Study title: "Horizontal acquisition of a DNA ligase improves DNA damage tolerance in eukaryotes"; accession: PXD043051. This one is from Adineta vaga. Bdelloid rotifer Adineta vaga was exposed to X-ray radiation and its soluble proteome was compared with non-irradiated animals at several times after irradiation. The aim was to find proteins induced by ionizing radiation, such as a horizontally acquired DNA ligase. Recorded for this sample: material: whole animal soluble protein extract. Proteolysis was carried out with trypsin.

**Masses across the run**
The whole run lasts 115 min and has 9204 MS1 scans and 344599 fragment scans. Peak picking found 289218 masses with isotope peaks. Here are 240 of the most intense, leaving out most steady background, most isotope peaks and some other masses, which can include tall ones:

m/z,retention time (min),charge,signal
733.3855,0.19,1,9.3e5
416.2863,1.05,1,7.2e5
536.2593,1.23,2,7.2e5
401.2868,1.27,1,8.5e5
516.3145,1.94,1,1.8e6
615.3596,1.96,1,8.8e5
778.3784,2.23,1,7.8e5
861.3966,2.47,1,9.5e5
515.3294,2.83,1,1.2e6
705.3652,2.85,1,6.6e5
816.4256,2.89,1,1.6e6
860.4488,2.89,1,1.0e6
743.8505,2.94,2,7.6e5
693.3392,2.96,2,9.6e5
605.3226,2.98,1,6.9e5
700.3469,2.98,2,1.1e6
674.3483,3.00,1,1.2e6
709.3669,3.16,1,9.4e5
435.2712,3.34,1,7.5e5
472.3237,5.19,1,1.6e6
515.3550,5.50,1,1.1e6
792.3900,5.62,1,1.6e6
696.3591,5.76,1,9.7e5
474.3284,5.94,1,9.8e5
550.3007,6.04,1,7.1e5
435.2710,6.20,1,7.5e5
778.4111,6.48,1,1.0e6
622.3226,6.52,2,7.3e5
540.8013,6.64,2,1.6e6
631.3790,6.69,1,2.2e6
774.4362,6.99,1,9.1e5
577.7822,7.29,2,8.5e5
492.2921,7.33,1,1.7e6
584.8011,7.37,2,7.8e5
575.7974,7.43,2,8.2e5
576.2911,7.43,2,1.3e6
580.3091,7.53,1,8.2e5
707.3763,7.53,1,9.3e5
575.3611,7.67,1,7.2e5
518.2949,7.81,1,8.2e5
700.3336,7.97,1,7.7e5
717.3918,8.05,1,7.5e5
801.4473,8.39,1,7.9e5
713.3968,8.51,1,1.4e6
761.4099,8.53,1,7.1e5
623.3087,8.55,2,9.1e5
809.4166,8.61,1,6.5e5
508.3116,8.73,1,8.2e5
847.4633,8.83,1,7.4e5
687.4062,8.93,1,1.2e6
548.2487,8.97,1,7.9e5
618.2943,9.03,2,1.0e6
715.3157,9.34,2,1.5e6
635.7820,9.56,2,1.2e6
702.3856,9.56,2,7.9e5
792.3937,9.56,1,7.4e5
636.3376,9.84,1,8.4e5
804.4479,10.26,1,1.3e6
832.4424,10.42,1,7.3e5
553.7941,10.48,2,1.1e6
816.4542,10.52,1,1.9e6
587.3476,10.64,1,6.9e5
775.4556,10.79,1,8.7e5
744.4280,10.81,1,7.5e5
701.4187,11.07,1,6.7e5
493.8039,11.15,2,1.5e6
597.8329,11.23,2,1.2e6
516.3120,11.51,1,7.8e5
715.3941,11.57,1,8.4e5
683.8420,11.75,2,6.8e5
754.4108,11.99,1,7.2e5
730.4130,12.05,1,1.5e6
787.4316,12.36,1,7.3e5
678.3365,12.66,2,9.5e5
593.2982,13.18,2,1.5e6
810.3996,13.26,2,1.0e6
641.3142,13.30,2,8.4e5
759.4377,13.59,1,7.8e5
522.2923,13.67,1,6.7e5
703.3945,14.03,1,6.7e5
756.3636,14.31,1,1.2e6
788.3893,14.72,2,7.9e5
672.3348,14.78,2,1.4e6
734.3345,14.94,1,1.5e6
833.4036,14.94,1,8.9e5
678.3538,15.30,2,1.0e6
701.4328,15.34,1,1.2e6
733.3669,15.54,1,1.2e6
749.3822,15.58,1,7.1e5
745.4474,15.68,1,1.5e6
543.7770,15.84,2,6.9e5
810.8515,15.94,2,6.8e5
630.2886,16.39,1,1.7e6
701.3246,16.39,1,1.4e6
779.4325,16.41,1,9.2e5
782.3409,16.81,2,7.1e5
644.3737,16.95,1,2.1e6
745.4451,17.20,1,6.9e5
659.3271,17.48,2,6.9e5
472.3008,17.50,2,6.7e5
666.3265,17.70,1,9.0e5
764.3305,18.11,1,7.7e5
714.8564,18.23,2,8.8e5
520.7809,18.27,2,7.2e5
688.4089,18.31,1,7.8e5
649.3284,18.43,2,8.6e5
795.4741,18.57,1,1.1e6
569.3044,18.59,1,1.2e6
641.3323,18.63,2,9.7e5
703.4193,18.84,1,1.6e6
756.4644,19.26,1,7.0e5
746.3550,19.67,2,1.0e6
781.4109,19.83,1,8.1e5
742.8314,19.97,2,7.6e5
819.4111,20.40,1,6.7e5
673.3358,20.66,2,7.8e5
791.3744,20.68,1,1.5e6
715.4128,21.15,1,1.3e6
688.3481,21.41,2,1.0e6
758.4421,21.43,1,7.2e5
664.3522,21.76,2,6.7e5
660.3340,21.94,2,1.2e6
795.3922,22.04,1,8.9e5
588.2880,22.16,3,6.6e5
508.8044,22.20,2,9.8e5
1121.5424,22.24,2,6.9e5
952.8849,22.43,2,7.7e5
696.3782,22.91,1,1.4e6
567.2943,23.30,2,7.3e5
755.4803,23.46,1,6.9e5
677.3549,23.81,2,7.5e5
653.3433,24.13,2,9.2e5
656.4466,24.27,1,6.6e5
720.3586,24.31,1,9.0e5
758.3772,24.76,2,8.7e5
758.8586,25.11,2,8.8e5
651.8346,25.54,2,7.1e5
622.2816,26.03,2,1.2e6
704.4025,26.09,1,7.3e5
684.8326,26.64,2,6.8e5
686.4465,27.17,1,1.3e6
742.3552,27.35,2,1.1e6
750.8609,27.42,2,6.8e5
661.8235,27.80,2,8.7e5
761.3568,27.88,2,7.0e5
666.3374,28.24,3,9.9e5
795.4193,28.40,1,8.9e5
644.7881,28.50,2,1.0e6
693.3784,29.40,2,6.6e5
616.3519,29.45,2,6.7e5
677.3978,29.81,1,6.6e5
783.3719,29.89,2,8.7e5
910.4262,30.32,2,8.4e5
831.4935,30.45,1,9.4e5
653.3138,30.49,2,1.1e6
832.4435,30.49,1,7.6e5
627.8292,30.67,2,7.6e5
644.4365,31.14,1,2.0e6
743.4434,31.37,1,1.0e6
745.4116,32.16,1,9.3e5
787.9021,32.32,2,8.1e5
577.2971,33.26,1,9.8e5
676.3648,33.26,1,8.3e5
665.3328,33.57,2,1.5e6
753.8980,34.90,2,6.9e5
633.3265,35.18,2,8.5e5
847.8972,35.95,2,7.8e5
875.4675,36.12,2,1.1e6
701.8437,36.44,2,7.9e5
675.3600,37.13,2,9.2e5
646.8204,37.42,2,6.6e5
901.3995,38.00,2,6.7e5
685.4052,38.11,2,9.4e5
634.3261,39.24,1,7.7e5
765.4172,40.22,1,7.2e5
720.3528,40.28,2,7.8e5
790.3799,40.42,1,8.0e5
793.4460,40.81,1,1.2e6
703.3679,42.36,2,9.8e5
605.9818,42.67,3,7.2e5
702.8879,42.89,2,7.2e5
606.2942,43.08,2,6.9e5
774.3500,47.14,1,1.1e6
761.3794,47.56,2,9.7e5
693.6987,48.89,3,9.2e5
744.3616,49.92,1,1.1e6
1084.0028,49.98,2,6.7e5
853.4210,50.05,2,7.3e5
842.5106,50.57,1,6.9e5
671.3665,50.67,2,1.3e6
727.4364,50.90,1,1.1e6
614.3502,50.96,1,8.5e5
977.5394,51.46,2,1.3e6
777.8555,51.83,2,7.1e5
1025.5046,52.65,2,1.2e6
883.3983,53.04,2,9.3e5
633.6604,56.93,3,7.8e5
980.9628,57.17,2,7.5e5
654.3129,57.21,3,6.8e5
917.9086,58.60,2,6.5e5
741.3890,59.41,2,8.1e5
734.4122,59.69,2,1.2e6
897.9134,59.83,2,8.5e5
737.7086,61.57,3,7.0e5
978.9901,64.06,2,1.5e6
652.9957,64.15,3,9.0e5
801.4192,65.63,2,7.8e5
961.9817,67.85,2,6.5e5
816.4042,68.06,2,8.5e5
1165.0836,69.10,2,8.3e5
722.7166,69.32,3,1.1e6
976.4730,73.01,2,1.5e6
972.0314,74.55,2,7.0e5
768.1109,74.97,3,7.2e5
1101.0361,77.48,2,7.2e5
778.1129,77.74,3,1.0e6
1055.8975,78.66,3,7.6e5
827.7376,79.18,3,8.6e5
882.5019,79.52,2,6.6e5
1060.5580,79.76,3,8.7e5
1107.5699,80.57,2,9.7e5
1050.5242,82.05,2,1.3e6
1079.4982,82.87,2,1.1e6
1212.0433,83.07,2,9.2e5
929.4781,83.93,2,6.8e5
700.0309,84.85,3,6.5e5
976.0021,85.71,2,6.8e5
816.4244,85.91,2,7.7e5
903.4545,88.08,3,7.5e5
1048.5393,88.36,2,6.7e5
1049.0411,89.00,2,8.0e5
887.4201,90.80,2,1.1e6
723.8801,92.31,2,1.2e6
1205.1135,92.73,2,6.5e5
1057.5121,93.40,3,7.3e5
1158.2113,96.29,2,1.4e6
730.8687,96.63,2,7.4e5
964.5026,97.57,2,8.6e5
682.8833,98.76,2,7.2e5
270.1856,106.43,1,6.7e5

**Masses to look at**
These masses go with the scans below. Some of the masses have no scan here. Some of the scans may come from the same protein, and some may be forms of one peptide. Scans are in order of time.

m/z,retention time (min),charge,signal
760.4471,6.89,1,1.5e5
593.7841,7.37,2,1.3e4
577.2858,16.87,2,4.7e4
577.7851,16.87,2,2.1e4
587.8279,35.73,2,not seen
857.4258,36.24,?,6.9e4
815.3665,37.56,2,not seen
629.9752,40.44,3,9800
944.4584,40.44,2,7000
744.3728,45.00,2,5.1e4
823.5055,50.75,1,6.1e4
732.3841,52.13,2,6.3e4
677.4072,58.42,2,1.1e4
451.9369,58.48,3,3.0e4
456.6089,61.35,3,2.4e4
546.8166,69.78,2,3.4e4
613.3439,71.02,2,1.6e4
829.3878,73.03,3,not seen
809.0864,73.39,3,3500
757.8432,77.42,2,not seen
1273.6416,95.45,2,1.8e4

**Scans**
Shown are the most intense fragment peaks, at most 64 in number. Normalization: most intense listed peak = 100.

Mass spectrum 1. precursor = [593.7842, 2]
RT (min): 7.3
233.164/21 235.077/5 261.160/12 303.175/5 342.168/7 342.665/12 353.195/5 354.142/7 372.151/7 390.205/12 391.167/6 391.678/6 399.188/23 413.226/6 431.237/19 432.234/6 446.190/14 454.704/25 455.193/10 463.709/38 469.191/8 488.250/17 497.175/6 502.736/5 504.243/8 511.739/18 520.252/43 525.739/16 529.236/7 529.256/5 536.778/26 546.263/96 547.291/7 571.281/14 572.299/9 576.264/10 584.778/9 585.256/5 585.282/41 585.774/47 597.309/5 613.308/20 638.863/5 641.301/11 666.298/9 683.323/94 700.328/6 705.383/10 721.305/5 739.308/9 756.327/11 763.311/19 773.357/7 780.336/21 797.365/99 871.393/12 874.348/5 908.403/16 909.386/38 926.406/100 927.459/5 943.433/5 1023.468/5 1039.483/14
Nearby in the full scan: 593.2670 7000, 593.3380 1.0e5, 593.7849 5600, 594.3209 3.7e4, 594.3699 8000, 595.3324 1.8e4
Shortlist:
1. FLENHDQQR 0.99
Protein: Glycosyl hydrolase family 13 catalytic domain-containing protein (EDS130_LOCUS35691, A0A815KM47, Adineta ricciae)
Labelled peaks: 926.406 -> y7, 797.365 -> y6, 546.263 -> y4, 683.323 -> y5, 520.252 -> y8++, 585.282 -> parent-NH3++, 463.709 -> y7++, 909.386 -> y7-NH3, 454.704 -> y7-H2O++, 399.188 -> y6++, 233.164 -> a2, 780.336 -> y6-NH3, 613.308 -> a5, 431.237 -> y3, 511.739 -> y8-NH3++, 908.403 -> y7-H2O, 1039.483 -> y8, 390.205 -> b3, 261.160 -> b2, 756.327 -> b6, 641.301 -> b5, 455.193 -> y7-NH3++, 739.308 -> b6-NH3, 666.298 -> y5-NH3, 584.778 -> parent-H2O++, 504.243 -> b4, 342.168 -> y5++, 372.151 -> int(DQQ), 529.236 -> y4-NH3, 413.226 -> y3-H2O, 303.175 -> y2

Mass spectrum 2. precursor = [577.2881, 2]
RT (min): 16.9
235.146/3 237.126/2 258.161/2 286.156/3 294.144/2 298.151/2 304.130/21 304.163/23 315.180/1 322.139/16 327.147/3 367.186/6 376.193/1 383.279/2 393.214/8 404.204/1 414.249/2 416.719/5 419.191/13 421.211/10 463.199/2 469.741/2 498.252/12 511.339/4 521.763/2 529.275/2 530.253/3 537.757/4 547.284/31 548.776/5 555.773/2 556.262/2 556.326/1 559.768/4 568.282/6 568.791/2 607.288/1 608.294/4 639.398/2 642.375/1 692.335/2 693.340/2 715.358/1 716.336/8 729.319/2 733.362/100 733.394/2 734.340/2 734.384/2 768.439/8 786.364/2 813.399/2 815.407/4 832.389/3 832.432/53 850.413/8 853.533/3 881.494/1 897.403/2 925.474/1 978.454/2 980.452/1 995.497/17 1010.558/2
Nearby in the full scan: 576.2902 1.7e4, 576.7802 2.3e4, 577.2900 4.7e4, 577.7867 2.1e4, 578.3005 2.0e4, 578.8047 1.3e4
Shortlist:
1. GTYVWKDER 0.99
Protein: Glucose-6-phosphate 1-dehydrogenase (EDS130_LOCUS19137, A0A814MTK5, Adineta ricciae)
Labelled peaks: 733.362 -> y5, 832.432 -> y6, 547.284 -> y4, 304.163 -> y2, 304.130 -> b3-H2O, 995.497 -> y7, 322.139 -> b3, 419.191 -> y3, 498.252 -> y7++, 421.211 -> b4, 716.336 -> y5-NH3, 850.413 -> b7, 393.214 -> a4, 568.282 -> parent-H2O++, 367.186 -> y5++, 416.719 -> y6++, 548.776 -> y8++, 815.407 -> y6-NH3, 286.156 -> y2-H2O, 530.253 -> y4-NH3, 529.275 -> y4-H2O, 294.144 -> a3, 414.249 -> int(VWK), 315.180 -> int(WK), 607.288 -> b5, 715.358 -> y5-H2O

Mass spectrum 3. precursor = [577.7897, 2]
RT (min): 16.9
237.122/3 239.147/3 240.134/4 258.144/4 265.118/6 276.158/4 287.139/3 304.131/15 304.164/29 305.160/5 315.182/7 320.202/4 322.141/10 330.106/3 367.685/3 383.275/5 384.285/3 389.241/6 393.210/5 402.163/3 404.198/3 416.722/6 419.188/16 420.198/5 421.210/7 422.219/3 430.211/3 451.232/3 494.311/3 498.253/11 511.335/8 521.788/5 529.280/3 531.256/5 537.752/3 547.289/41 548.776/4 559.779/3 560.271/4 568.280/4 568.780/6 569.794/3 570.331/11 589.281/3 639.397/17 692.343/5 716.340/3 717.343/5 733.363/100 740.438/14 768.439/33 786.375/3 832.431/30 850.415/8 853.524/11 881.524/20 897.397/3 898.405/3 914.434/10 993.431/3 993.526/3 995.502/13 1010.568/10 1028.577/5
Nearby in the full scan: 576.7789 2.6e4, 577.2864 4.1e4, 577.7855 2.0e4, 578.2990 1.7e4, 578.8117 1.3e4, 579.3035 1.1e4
Shortlist:
1. GTYVWKDER via the M+1 peak 0.99
Protein: Glucose-6-phosphate 1-dehydrogenase (EDS130_LOCUS19137, A0A814MTK5, Adineta ricciae)
Labelled peaks: 733.363 -> y5, 547.289 -> y4, 832.431 -> y6, 304.164 -> y2, 419.188 -> y3, 304.131 -> b3-H2O, 995.502 -> y7, 498.253 -> y7++, 322.141 -> b3, 850.415 -> b7, 421.210 -> b4, 315.182 -> int(WK), 265.118 -> int(TY), 568.780 -> parent-NH3++, 416.722 -> y6++, 717.343 -> y5-NH3 isotope, 568.280 -> parent-H2O++, 548.776 -> y8++, 430.211 -> int(WKD), 716.340 -> y5-NH3, 287.139 -> y2-NH3, 402.163 -> y3-NH3, 529.280 -> y4-H2O, 237.122 -> int(TY-CO), 589.281 -> b5-H2O

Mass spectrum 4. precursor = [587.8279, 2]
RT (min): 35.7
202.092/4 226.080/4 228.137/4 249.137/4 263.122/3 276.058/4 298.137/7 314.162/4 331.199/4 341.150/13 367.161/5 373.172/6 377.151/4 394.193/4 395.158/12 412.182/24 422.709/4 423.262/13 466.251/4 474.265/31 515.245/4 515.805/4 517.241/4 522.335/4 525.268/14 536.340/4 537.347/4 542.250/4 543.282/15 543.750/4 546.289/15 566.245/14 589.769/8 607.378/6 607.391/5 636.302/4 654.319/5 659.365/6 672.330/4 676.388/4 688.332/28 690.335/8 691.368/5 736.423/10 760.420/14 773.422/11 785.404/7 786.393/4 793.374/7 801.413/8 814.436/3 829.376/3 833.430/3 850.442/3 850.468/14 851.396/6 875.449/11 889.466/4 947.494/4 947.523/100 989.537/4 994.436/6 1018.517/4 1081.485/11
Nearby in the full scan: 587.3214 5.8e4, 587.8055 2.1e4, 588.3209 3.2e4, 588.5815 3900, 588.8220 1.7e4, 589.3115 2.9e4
Shortlist:
1. VQPNEAIYLK 0.99
Protein: Glucose-6-phosphate 1-dehydrogenase (EDS130_LOCUS19137, A0A814MTK5, Adineta ricciae)
Labelled peaks: 947.523 -> y8, 474.265 -> y8++, 688.332 -> int(PNEAIY), 412.182 -> int(PNEA), 850.468 -> y7, 525.268 -> int(PNEAI), 423.262 -> y3, 736.423 -> y6, 607.378 -> y5, 536.340 -> y4, 228.137 -> b2, 833.430 -> y7-NH3

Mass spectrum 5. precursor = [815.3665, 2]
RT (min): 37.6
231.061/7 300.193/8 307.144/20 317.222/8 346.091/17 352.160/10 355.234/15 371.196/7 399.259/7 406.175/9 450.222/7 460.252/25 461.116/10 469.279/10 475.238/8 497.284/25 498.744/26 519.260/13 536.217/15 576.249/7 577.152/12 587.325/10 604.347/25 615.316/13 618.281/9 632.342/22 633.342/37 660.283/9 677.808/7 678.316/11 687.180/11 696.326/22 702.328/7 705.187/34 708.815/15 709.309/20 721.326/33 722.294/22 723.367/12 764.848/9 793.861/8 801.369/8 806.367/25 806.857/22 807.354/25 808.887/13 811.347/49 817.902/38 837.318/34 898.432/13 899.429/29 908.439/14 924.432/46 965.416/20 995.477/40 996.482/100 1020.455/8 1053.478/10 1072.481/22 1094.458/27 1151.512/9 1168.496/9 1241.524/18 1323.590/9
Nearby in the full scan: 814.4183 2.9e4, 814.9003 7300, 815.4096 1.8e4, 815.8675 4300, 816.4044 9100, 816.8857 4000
Shortlist:
1. TSSLFEKDWNDC[+57.0215]K 0.99
Protein: Glycosyl hydrolase family 13 catalytic domain-containing protein (EDS130_LOCUS35691, A0A815KM47, Adineta ricciae)
Labelled peaks: 837.318 -> y6, 721.326 -> y11++, 1094.458 -> y8, 807.354 -> parent-NH3++ isotope, 806.367 -> parent-H2O++, 806.857 -> parent-NH3++, 722.294 -> y5, 307.144 -> y2, 965.416 -> y7, 1241.524 -> y9, 536.217 -> y4, 908.439 -> b8, 678.316 -> y10++ isotope, 764.848 -> y12++, 1323.590 -> b11, 371.196 -> b4-H2O, 677.808 -> y10++

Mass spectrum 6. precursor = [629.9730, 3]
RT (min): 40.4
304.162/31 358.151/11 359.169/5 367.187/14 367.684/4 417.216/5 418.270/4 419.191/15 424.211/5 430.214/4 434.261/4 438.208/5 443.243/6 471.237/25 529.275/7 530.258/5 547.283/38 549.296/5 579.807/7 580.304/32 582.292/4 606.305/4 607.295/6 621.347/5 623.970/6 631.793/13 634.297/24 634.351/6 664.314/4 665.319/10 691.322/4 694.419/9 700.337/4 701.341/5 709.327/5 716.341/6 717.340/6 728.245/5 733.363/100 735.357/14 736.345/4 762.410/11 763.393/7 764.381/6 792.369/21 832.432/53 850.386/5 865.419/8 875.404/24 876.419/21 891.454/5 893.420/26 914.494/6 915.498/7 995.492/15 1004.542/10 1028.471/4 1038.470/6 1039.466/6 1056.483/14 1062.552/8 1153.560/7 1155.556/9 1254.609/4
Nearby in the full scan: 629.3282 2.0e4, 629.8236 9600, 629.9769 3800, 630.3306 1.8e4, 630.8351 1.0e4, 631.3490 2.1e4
Relative to scan 2, this peptide measures about 734.34 Da heavier. The peaks in common include that scan's y2, y3, y4, y5, y5++, y6 and y7. Shifted by that mass: scan 2's b3 to 1056.483 (b9 here), b4 to 1155.556 (b10 here).
Shortlist:
1. HGYIYTGTYVWKDER 0.99
Protein: Glucose-6-phosphate 1-dehydrogenase (EDS130_LOCUS19137, A0A814MTK5, Adineta ricciae)
Labelled peaks: 733.363 -> y5, 832.432 -> y6, 547.283 -> y4, 304.162 -> y2, 893.420 -> b8, 471.237 -> b4, 634.297 -> b5, 875.404 -> b8-H2O, 792.369 -> b7, 419.191 -> y3, 995.492 -> y7, 367.187 -> y5++, 735.357 -> b6, 1056.483 -> b9, 358.151 -> b3, 1155.556 -> b10, 865.419 -> a8, 1153.560 -> y9, 529.275 -> y4-H2O, 1039.466 -> b9-H2O isotope, 623.970 -> parent-H2O+++, 717.340 -> b6-H2O, 1038.470 -> b9-H2O, 716.341 -> y5-NH3, 443.243 -> a4, 359.169 -> b6-H2O++, 530.258 -> y4-NH3, 438.208 -> b8-H2O++, 709.327 -> y11++, 606.305 -> a5, 700.337 -> y11-H2O++, 1254.609 -> y10

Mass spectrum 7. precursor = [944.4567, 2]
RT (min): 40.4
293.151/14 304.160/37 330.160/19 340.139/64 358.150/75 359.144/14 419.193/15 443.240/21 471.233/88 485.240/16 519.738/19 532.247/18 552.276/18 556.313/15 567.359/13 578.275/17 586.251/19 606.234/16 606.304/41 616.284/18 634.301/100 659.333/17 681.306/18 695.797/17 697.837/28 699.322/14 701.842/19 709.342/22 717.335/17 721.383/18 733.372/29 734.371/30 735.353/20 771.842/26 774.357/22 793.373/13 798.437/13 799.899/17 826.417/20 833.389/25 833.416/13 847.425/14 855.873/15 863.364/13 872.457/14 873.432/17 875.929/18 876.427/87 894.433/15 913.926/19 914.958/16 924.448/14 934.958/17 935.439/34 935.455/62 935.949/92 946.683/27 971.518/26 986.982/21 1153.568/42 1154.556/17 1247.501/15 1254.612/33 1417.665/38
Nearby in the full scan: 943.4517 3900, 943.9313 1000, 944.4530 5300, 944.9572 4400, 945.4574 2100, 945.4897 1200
Same neutral mass as scan 6, in a different charge state and at about the same time. The peaks in common include scan 6's b5, b6, y2, y3, y5, y9, y10 and y11++.
Shortlist:
1. HGYIYTGTYVWKDER 0.99
Protein: Glucose-6-phosphate 1-dehydrogenase (EDS130_LOCUS19137, A0A814MTK5, Adineta ricciae)
Labelled peaks: 634.301 -> b5, 935.949 -> parent-NH3++, 471.233 -> b4, 358.150 -> b3, 340.139 -> b3-H2O, 935.455 -> parent-H2O++, 1153.568 -> y9, 606.304 -> a5, 1417.665 -> y11, 304.160 -> y2, 1254.612 -> y10, 733.372 -> y5, 709.342 -> y11++, 774.357 -> b7-H2O, 443.240 -> a4, 735.353 -> b6, 330.160 -> a3, 519.738 -> b9-H2O++, 875.929 -> y14++, 616.284 -> b5-H2O, 717.335 -> b6-H2O, 578.275 -> b10++, 419.193 -> y3, 847.425 -> y13++

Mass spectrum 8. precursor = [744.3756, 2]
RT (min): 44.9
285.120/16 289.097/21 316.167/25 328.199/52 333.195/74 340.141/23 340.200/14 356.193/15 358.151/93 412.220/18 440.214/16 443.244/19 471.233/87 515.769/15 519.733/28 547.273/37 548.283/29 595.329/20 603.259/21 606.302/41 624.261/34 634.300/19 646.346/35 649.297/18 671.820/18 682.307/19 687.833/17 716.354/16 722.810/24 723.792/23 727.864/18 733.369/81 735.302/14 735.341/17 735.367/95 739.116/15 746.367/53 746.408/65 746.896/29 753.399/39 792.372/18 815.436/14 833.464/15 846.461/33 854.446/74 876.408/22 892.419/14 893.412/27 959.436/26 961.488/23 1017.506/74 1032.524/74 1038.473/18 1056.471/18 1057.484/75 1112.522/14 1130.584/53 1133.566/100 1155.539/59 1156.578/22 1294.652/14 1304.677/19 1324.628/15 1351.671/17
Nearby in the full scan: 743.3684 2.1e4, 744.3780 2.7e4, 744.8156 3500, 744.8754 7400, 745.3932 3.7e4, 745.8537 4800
Relative to scan 6, this peptide measures about 400.16 Da lighter. Recurring here: that scan's b3, b4, b5, b6, b7, b8, b9 and b10. Shifted by that mass: that scan's y5 to 333.195 (y2 here), y7 to 595.329 (y4 here), y9 to 753.399 (y6 here), y10 to 854.446 (y7 here).
Shortlist:
1. HGYIYTGTYVWK 0.99
Protein: Glucose-6-phosphate 1-dehydrogenase (EDS130_LOCUS19137, A0A814MTK5, Adineta ricciae)
Labelled peaks: 735.367 -> parent-H2O++, 358.151 -> b3, 471.233 -> b4, 854.446 -> y7, 1017.506 -> y8, 333.195 -> y2, 1155.539 -> b10, 1130.584 -> y9, 606.302 -> a5, 753.399 -> y6, 519.733 -> b9-H2O++, 893.412 -> b8, 316.167 -> y2-NH3, 340.141 -> b3-H2O, 595.329 -> y4, 634.300 -> b5, 443.244 -> a4, 792.372 -> b7, 1038.473 -> b9-H2O, 1056.471 -> b9, 735.341 -> b6

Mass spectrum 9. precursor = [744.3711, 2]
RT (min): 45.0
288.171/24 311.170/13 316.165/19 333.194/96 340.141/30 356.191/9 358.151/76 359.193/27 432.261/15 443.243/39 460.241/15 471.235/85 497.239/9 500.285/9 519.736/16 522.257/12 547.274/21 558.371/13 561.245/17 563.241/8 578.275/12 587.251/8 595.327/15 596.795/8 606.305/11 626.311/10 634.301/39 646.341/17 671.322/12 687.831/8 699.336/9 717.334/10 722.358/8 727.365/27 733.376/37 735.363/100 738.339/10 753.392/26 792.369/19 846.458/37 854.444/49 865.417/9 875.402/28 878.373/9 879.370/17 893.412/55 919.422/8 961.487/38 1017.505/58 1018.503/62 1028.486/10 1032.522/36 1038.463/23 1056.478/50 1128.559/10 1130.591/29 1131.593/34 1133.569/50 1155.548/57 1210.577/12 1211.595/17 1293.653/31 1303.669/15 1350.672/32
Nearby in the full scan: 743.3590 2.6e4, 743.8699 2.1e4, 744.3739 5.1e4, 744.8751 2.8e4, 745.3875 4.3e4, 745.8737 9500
The same precursor as scan 8 and at about the same time. Shared peaks include that scan's b9, b10, y2, y4, y6, y7, y8 and y9.
Shortlist:
1. HGYIYTGTYVWK 0.99
Protein: Glucose-6-phosphate 1-dehydrogenase (EDS130_LOCUS19137, A0A814MTK5, Adineta ricciae)
Labelled peaks: 735.363 -> parent-H2O++, 333.194 -> y2, 471.235 -> b4, 358.151 -> b3, 1018.503 -> y8 isotope, 1017.505 -> y8, 1155.548 -> b10, 893.412 -> b8, 1056.478 -> b9, 854.444 -> y7, 443.243 -> a4, 634.301 -> b5, 1131.593 -> y9 isotope, 1350.672 -> y11, 1293.653 -> y10, 340.141 -> b3-H2O, 1130.591 -> y9, 875.402 -> b8-H2O, 753.392 -> y6, 1038.463 -> b9-H2O, 316.165 -> y2-NH3, 792.369 -> b7, 519.736 -> b9-H2O++, 432.261 -> y3, 595.327 -> y4, 578.275 -> b10++, 671.322 -> b11++, 606.305 -> a5, 717.334 -> b6-H2O, 1028.486 -> a9, 865.417 -> a8, 497.239 -> int(GYIY)

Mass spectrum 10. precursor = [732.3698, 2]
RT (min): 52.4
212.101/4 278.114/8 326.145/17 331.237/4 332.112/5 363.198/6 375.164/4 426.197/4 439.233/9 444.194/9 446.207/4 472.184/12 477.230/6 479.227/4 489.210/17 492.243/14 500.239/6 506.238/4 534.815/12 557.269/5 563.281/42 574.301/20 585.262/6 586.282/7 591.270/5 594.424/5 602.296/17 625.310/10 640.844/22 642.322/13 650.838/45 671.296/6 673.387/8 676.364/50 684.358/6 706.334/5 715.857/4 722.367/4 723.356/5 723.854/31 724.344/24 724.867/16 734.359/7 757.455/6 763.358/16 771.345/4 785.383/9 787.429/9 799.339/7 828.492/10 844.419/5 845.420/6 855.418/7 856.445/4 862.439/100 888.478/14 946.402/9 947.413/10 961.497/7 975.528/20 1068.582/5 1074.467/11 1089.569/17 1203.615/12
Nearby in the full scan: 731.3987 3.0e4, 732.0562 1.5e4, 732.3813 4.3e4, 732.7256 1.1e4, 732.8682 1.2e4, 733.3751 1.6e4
Shortlist:
1. YPNNIWLAESTR 0.99
Protein: Glycosyl hydrolase family 13 catalytic domain-containing protein (EDS130_LOCUS35691, A0A815KM47, Adineta ricciae)
Labelled peaks: 862.439 -> y7, 676.364 -> y6, 650.838 -> y11++, 563.281 -> y5, 723.854 -> parent-NH3++, 574.301 -> a5, 975.528 -> y8, 1089.569 -> y9, 326.145 -> int(PNN), 602.296 -> b5, 489.210 -> b4, 492.243 -> y4, 642.322 -> y11-NH3++, 472.184 -> b4-NH3, 1203.615 -> y10, 625.310 -> int(PNNIW), 439.233 -> int(PNNI), 585.262 -> b5-NH3, 363.198 -> y3, 845.420 -> y7-NH3, 723.356 -> parent-H2O++, 771.345 -> b6-NH3, 375.164 -> b3

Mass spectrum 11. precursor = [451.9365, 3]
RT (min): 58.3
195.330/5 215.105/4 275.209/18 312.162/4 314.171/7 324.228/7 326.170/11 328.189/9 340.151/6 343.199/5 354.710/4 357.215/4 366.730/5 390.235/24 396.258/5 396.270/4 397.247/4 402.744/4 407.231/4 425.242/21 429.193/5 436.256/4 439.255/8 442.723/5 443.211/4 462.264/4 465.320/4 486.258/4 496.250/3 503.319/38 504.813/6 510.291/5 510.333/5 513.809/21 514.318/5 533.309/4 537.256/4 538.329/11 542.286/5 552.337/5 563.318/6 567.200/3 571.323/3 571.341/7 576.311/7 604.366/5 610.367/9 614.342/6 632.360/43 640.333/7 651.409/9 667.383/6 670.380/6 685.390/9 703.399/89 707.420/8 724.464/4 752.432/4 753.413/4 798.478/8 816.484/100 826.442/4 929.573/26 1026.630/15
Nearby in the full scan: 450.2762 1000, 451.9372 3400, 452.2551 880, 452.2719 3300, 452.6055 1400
Shortlist:
1. IVDPILAEIDKK 0.99
Protein: Glucose-6-phosphate 1-dehydrogenase (EDS130_LOCUS19137, A0A814MTK5, Adineta ricciae)
Labelled peaks: 816.484 -> y7, 703.399 -> y6, 632.360 -> y5, 503.319 -> y4, 929.573 -> y8, 390.235 -> y3, 425.242 -> b4, 513.809 -> y9++, 275.209 -> y2, 1026.630 -> y9, 326.170 -> int(DPI), 538.329 -> b5, 685.390 -> y6-H2O, 651.409 -> b6, 328.189 -> b3, 439.255 -> int(DPIL), 798.478 -> y7-H2O, 324.228 -> int(PIL), 314.171 -> int(LAE), 614.342 -> y5-H2O, 504.813 -> y9-H2O++, 510.333 -> a5, 343.199 -> y6-H2O++, 357.215 -> int(IDK), 397.247 -> a4, 215.105 -> int(VD), 486.258 -> int(EIDK), 407.231 -> b4-H2O, 571.323 -> y10++

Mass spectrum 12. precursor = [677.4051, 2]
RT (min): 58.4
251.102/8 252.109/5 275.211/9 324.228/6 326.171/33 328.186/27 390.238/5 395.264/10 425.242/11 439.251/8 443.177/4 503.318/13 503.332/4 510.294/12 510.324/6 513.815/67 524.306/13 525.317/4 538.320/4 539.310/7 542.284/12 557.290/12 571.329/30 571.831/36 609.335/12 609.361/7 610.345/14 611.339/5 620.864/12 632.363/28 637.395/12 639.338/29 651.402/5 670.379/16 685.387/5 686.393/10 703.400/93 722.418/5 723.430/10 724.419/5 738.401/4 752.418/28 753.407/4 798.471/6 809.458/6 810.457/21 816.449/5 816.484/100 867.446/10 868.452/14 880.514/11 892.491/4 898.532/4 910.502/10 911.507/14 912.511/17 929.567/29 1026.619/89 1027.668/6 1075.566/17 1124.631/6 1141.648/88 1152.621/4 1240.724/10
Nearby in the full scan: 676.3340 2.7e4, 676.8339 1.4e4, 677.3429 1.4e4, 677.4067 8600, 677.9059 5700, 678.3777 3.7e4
The same neutral mass as scan 11, in a different charge state and at about the same time. Recurring here: scan 11's y4, y5, y6, y7, y8, y9, y9++ and y10++.
Shortlist:
1. IVDPILAEIDKK 0.99
Protein: Glucose-6-phosphate 1-dehydrogenase (EDS130_LOCUS19137, A0A814MTK5, Adineta ricciae)
Labelled peaks: 816.484 -> y7, 703.400 -> y6, 1026.619 -> y9, 1141.648 -> y10, 513.815 -> y9++, 571.831 -> y10++ isotope, 326.171 -> int(DPI), 571.329 -> y10++, 929.567 -> y8, 632.363 -> y5, 328.186 -> b3, 524.306 -> int(PILAE), 503.318 -> y4, 637.395 -> int(PILAEI), 620.864 -> y11++, 425.242 -> b4, 1240.724 -> y11, 395.264 -> int(PILA), 275.211 -> y2, 1124.631 -> y10-NH3, 324.228 -> int(PIL), 798.471 -> y7-H2O, 651.402 -> b6, 390.238 -> y3, 685.387 -> y6-H2O, 538.320 -> b5

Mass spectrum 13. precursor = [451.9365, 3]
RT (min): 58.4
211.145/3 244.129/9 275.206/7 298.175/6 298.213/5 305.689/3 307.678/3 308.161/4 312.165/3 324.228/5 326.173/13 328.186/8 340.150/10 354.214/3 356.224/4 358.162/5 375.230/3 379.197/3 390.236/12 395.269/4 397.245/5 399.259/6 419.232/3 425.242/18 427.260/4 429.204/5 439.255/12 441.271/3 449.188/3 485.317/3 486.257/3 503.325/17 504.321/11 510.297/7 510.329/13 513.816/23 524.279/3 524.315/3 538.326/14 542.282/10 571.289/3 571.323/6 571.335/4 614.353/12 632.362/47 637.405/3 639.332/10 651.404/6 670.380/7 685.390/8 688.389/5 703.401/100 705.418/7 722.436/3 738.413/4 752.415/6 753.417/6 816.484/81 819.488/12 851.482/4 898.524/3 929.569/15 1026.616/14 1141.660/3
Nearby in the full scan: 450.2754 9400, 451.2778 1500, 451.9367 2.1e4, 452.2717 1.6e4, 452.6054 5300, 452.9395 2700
Same precursor as scan 11 and at about the same time. Recurring here: that scan's y4, y5, y6, y7, y8, y9, y9++ and y10++.
Shortlist:
1. IVDPILAEIDKK 0.99
Protein: Glucose-6-phosphate 1-dehydrogenase (EDS130_LOCUS19137, A0A814MTK5, Adineta ricciae)
Labelled peaks: 703.401 -> y6, 816.484 -> y7, 632.362 -> y5, 513.816 -> y9++, 425.242 -> b4, 503.325 -> y4, 929.569 -> y8, 1026.616 -> y9, 538.326 -> b5, 510.329 -> a5, 326.173 -> int(DPI), 390.236 -> y3, 439.255 -> int(DPIL), 614.353 -> y5-H2O, 340.150 -> int(EID-H2O), 244.129 -> int(DK), 685.390 -> y6-H2O, 328.186 -> b3, 275.206 -> y2, 571.323 -> y10++, 651.404 -> b6, 397.245 -> a4, 324.228 -> int(PIL), 358.162 -> int(EID), 298.213 -> int(ILA), 395.269 -> int(PILA), 851.482 -> b8, 486.257 -> int(EIDK), 485.317 -> y4-H2O, 211.145 -> int(PI), 722.436 -> b7, 1141.660 -> y10, 307.678 -> y5-H2O++

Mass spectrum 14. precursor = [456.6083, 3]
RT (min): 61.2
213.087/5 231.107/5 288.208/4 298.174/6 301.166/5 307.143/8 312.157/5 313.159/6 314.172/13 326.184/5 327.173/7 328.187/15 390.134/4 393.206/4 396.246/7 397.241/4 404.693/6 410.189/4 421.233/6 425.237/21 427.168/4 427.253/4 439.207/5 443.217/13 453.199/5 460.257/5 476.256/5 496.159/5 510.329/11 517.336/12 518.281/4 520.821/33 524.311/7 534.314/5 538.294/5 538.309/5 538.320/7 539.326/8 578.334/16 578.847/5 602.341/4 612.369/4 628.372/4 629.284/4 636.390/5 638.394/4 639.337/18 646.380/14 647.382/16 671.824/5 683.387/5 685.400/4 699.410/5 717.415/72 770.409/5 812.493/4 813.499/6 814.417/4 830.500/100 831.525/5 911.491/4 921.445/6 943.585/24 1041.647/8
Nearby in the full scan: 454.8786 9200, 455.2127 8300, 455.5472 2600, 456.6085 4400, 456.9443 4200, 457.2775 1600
Shortlist: no peptide assigned

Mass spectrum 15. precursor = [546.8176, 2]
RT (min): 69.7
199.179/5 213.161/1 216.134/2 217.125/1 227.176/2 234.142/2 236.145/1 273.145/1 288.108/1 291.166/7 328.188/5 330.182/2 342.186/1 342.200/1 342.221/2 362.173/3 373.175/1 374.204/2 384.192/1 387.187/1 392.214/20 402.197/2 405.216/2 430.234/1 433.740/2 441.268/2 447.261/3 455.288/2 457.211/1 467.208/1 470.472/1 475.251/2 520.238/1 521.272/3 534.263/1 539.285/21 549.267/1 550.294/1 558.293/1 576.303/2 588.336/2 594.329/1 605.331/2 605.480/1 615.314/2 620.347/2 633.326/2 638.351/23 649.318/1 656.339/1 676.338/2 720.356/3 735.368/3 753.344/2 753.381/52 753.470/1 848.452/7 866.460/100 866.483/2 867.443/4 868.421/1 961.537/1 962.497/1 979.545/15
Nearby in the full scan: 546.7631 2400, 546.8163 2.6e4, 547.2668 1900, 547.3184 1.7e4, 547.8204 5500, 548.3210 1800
Shortlist:
1. LILDVFTGSK 0.99
Protein: Glucose-6-phosphate 1-dehydrogenase (EDS130_LOCUS19137, A0A814MTK5, Adineta ricciae)
Labelled peaks: 866.460 -> y8, 753.381 -> y7, 638.351 -> y6, 539.285 -> y5, 392.214 -> y4, 979.545 -> y9, 848.452 -> y8-H2O, 291.166 -> y3, 328.188 -> int(LDV), 199.179 -> a2, 521.272 -> y5-H2O, 735.368 -> y7-H2O, 362.173 -> int(DVF), 441.268 -> int(ILDV), 374.204 -> y4-H2O, 234.142 -> y2, 620.347 -> y6-H2O, 216.134 -> y2-H2O, 455.288 -> b4, 433.740 -> y8++, 405.216 -> int(VFTG), 227.176 -> b2, 961.537 -> y9-H2O, 342.200 -> int(ILD)

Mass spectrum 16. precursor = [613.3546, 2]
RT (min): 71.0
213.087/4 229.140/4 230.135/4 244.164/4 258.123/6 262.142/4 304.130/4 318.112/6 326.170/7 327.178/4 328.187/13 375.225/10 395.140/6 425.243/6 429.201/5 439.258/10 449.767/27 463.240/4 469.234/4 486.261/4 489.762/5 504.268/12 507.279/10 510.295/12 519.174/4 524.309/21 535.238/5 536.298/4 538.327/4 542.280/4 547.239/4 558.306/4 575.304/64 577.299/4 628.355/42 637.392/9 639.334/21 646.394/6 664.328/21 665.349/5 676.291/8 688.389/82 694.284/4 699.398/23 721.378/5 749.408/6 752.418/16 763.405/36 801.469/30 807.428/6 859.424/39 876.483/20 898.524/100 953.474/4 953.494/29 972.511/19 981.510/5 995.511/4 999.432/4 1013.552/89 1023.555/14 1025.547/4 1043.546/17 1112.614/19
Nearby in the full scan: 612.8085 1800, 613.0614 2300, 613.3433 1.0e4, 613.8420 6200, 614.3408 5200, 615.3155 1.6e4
Compared with scan 11, this peptide measures about 128.09 Da lighter. Shared peaks include scan 11's b3, b4 and b5. Moved by the same mass: that scan's y3 to 262.142 (y2 here), y4 to 375.225 (y3 here), y5 to 504.268 (y4 here), y6 to 575.304 (y5 here), y7 to 688.389 (y6 here).
Shortlist:
1. IVDPILAEIDK 0.99
Protein: Glucose-6-phosphate 1-dehydrogenase (EDS130_LOCUS19137, A0A814MTK5, Adineta ricciae)
Labelled peaks: 898.524 -> y8, 1013.552 -> y9, 688.389 -> y6, 575.304 -> y5, 801.469 -> y7, 449.767 -> y8++, 524.309 -> int(PILAE), 1112.614 -> y10, 328.187 -> b3, 504.268 -> y4, 375.225 -> y3, 507.279 -> y9++, 439.258 -> int(DPIL), 637.392 -> int(PILAEI), 326.170 -> int(DPI), 425.243 -> b4, 429.201 -> int(AEID), 213.087 -> int(DP), 538.327 -> b5, 486.261 -> y4-H2O, 262.142 -> y2

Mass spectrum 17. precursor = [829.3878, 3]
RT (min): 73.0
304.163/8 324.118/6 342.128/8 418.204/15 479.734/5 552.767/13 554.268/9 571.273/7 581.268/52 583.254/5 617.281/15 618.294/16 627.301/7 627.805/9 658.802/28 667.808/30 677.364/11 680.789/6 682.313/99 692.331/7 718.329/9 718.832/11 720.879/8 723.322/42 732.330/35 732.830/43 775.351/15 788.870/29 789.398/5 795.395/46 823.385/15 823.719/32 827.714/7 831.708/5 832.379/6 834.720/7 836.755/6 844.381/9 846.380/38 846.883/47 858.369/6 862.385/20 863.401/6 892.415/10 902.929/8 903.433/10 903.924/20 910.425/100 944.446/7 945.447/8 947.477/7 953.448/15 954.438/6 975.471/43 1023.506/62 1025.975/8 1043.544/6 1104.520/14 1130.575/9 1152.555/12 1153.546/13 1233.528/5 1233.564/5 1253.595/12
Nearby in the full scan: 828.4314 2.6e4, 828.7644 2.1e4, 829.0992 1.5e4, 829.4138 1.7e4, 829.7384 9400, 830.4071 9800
Shortlist:
1. RPGEMGFSIEETELDLTYNER 0.99
Protein: Glucose-6-phosphate 1-dehydrogenase (EDS130_LOCUS19137, A0A814MTK5, Adineta ricciae)
Labelled peaks: 910.425 -> y7, 682.313 -> y5, 1023.506 -> y8, 581.268 -> y4, 846.883 -> b15++ isotope, 795.395 -> y6, 975.471 -> b9, 732.830 -> b13++ isotope, 723.322 -> b13-H2O++, 846.380 -> b15++, 732.330 -> b13++, 823.719 -> parent-NH3+++, 667.808 -> b12++, 788.870 -> b14++, 658.802 -> b12-H2O++, 862.385 -> b8, 618.294 -> y10-H2O++, 617.281 -> b11++, 418.204 -> y3, 953.448 -> b17++, 823.385 -> parent-H2O+++, 775.351 -> b7, 1104.520 -> b10, 552.767 -> b10++, 1152.555 -> y9, 1253.595 -> y10, 892.415 -> y7-H2O, 903.433 -> b16++ isotope, 627.805 -> y10++ isotope, 844.381 -> b8-H2O, 304.163 -> y2, 1025.975 -> b18-H2O++, 902.929 -> b16++, 947.477 -> a9, 571.273 -> b5, 627.301 -> y10++, 944.446 -> b17-H2O++, 1233.564 -> b11, 479.734 -> b9-NH3++

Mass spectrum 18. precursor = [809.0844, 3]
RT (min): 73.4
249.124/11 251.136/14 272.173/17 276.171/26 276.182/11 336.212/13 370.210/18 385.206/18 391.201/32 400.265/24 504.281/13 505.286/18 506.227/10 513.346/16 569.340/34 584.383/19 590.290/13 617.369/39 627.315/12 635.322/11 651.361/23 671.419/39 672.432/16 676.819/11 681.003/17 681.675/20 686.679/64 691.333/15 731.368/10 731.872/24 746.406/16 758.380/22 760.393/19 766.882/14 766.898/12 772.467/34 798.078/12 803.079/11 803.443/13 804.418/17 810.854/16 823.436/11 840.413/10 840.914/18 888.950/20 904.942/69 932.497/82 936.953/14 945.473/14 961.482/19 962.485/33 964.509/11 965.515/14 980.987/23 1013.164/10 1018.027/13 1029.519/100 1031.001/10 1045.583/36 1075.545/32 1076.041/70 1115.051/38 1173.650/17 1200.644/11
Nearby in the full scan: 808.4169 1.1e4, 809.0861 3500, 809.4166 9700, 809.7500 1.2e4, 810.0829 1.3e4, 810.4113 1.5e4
Shortlist:
1. FKDLIEFAC[+57.0215]QQLC[+71.0371]SSAIKPR 0.75
2. something unlisted 0.25
Protein: Conserved oligomeric Golgi complex subunit 4 (EDS130_LOCUS25948, A0A814X7W7, Adineta ricciae), if the peptide is right
Labelled peaks: 932.497 -> y8, 1076.041 -> y18++ isotope, 904.942 -> y15++, 671.419 -> y6, 617.369 -> b5, 1045.583 -> y9, 391.201 -> b3, 1075.545 -> y18++, 276.171 -> b2, 400.265 -> y3, 651.361 -> y11++, 758.380 -> y13-NH3++, 584.383 -> y5, 961.482 -> y16++, 840.914 -> y14++ isotope, 370.210 -> int(QQL), 1173.650 -> y10, 272.173 -> y2, 513.346 -> y4, 746.406 -> b6, 766.882 -> y13++, 965.515 -> b8 isotope, 504.281 -> b4, 336.212 -> y6++, 1018.027 -> y17++, 964.509 -> b8, 803.079 -> parent-H2O+++, 731.368 -> y12++, 840.413 -> y14++

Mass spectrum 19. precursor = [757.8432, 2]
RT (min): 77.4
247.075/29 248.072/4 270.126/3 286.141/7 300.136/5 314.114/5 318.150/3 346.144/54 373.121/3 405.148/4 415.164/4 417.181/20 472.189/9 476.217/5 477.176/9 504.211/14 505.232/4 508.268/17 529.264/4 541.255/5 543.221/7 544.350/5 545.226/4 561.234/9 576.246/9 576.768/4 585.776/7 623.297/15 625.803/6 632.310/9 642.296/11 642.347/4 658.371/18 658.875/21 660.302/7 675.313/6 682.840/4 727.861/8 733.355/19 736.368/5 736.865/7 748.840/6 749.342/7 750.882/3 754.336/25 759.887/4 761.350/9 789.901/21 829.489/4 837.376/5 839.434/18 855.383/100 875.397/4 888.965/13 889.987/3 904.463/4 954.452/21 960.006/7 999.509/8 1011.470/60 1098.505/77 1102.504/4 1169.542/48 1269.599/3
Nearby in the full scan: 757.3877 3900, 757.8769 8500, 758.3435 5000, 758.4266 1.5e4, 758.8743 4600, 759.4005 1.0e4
Shortlist:
1. MDVASGVTMDFWR 0.99
Protein: Glycosyl hydrolase family 13 catalytic domain-containing protein (EDS130_LOCUS35691, A0A815KM47, Adineta ricciae)
Labelled peaks: 855.383 -> y6, 1098.505 -> y9, 1011.470 -> y8, 346.144 -> b3, 1169.542 -> y10, 247.075 -> b2, 754.336 -> y5, 954.452 -> y7, 417.181 -> b4, 733.355 -> a8, 508.268 -> y3, 623.297 -> y4, 504.211 -> b5, 642.296 -> b7-H2O, 761.350 -> b8, 561.234 -> b6, 632.310 -> a7, 660.302 -> b7, 543.221 -> b6-H2O, 286.141 -> int(DVA), 749.342 -> parent-H2O++ isotope, 625.803 -> y11-H2O++, 748.840 -> parent-H2O++, 476.217 -> a5, 837.376 -> y6-H2O, 318.150 -> a3

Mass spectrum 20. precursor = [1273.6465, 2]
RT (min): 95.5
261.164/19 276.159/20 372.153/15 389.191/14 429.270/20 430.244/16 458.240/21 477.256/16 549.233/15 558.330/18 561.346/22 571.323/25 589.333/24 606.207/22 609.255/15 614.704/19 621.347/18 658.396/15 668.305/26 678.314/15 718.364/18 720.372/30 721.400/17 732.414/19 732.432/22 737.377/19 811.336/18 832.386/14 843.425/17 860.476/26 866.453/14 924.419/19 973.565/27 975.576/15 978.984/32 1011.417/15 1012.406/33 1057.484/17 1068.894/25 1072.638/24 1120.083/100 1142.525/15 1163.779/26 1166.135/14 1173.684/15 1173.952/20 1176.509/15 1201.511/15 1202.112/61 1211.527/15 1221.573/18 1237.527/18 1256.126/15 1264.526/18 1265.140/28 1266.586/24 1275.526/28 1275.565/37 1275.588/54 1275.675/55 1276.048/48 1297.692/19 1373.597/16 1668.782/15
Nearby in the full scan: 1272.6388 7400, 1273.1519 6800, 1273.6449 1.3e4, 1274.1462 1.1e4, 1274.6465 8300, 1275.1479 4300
Shortlist:
1. SGYPSGFDLSQAYTVIQSSIQLGK 0.90
Protein: Conserved oligomeric Golgi complex subunit 4 (EDS130_LOCUS25948, A0A814X7W7, Adineta ricciae)
Labelled peaks: 1120.083 -> y21++, 1265.140 -> parent-NH3++, 973.565 -> y9, 860.476 -> y8, 1072.638 -> y10, 732.432 -> y7, 924.419 -> b9, 811.336 -> b8, 1373.597 -> b13, 1668.782 -> b16-H2O, 549.233 -> b6, 1173.684 -> y11

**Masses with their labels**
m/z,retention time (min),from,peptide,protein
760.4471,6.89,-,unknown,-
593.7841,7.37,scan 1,FLENHDQQR,Glycosyl hydrolase family 13 catalytic domain-containing protein (A0A815KM47)
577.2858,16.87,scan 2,GTYVWKDER,Glucose-6-phosphate 1-dehydrogenase (A0A814MTK5)
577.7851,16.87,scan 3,GTYVWKDER via the M+1 peak,Glucose-6-phosphate 1-dehydrogenase (A0A814MTK5)
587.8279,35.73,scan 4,VQPNEAIYLK,Glucose-6-phosphate 1-dehydrogenase (A0A814MTK5)
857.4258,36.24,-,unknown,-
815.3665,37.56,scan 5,TSSLFEKDWNDC[+57.0215]K,Glycosyl hydrolase family 13 catalytic domain-containing protein (A0A815KM47)
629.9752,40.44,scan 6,HGYIYTGTYVWKDER,Glucose-6-phosphate 1-dehydrogenase (A0A814MTK5)
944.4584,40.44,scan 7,HGYIYTGTYVWKDER,Glucose-6-phosphate 1-dehydrogenase (A0A814MTK5)
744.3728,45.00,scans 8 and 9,HGYIYTGTYVWK,Glucose-6-phosphate 1-dehydrogenase (A0A814MTK5)
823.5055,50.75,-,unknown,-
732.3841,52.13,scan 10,YPNNIWLAESTR,Glycosyl hydrolase family 13 catalytic domain-containing protein (A0A815KM47)
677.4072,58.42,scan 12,IVDPILAEIDKK,Glucose-6-phosphate 1-dehydrogenase (A0A814MTK5)
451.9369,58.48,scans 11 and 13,IVDPILAEIDKK,Glucose-6-phosphate 1-dehydrogenase (A0A814MTK5)
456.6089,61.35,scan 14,unknown,-
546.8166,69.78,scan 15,LILDVFTGSK,Glucose-6-phosphate 1-dehydrogenase (A0A814MTK5)
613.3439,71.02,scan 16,IVDPILAEIDK,Glucose-6-phosphate 1-dehydrogenase (A0A814MTK5)
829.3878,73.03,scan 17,RPGEMGFSIEETELDLTYNER,Glucose-6-phosphate 1-dehydrogenase (A0A814MTK5)
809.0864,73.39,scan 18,FKDLIEFAC[+57.0215]QQLC[+71.0371]SSAIKPR (uncertain),"Conserved oligomeric Golgi complex subunit 4 (A0A814X7W7), if the peptide is right"
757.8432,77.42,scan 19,MDVASGVTMDFWR,Glycosyl hydrolase family 13 catalytic domain-containing protein (A0A815KM47)
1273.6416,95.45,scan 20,SGYPSGFDLSQAYTVIQSSIQLGK,Conserved oligomeric Golgi complex subunit 4 (A0A814X7W7)

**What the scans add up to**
- Scans 1, 5, 10 and 19: 4 peptides of Glycosyl hydrolase family 13 catalytic domain-containing protein (EDS130_LOCUS35691, A0A815KM47, Adineta ricciae). These scans cover residues 230-242, 252-263, 332-340 and 398-410 of its 545 residues.
- Scans 2, 3, 4, 6, 7, 8, 9, 11, 12, 13, 15, 16 and 17: 8 peptides of Glucose-6-phosphate 1-dehydrogenase (EDS130_LOCUS19137, A0A814MTK5, Adineta ricciae). These scans cover residues 407-416, 421-441, 454-463, 478-489 and 513-527 of its 549 residues.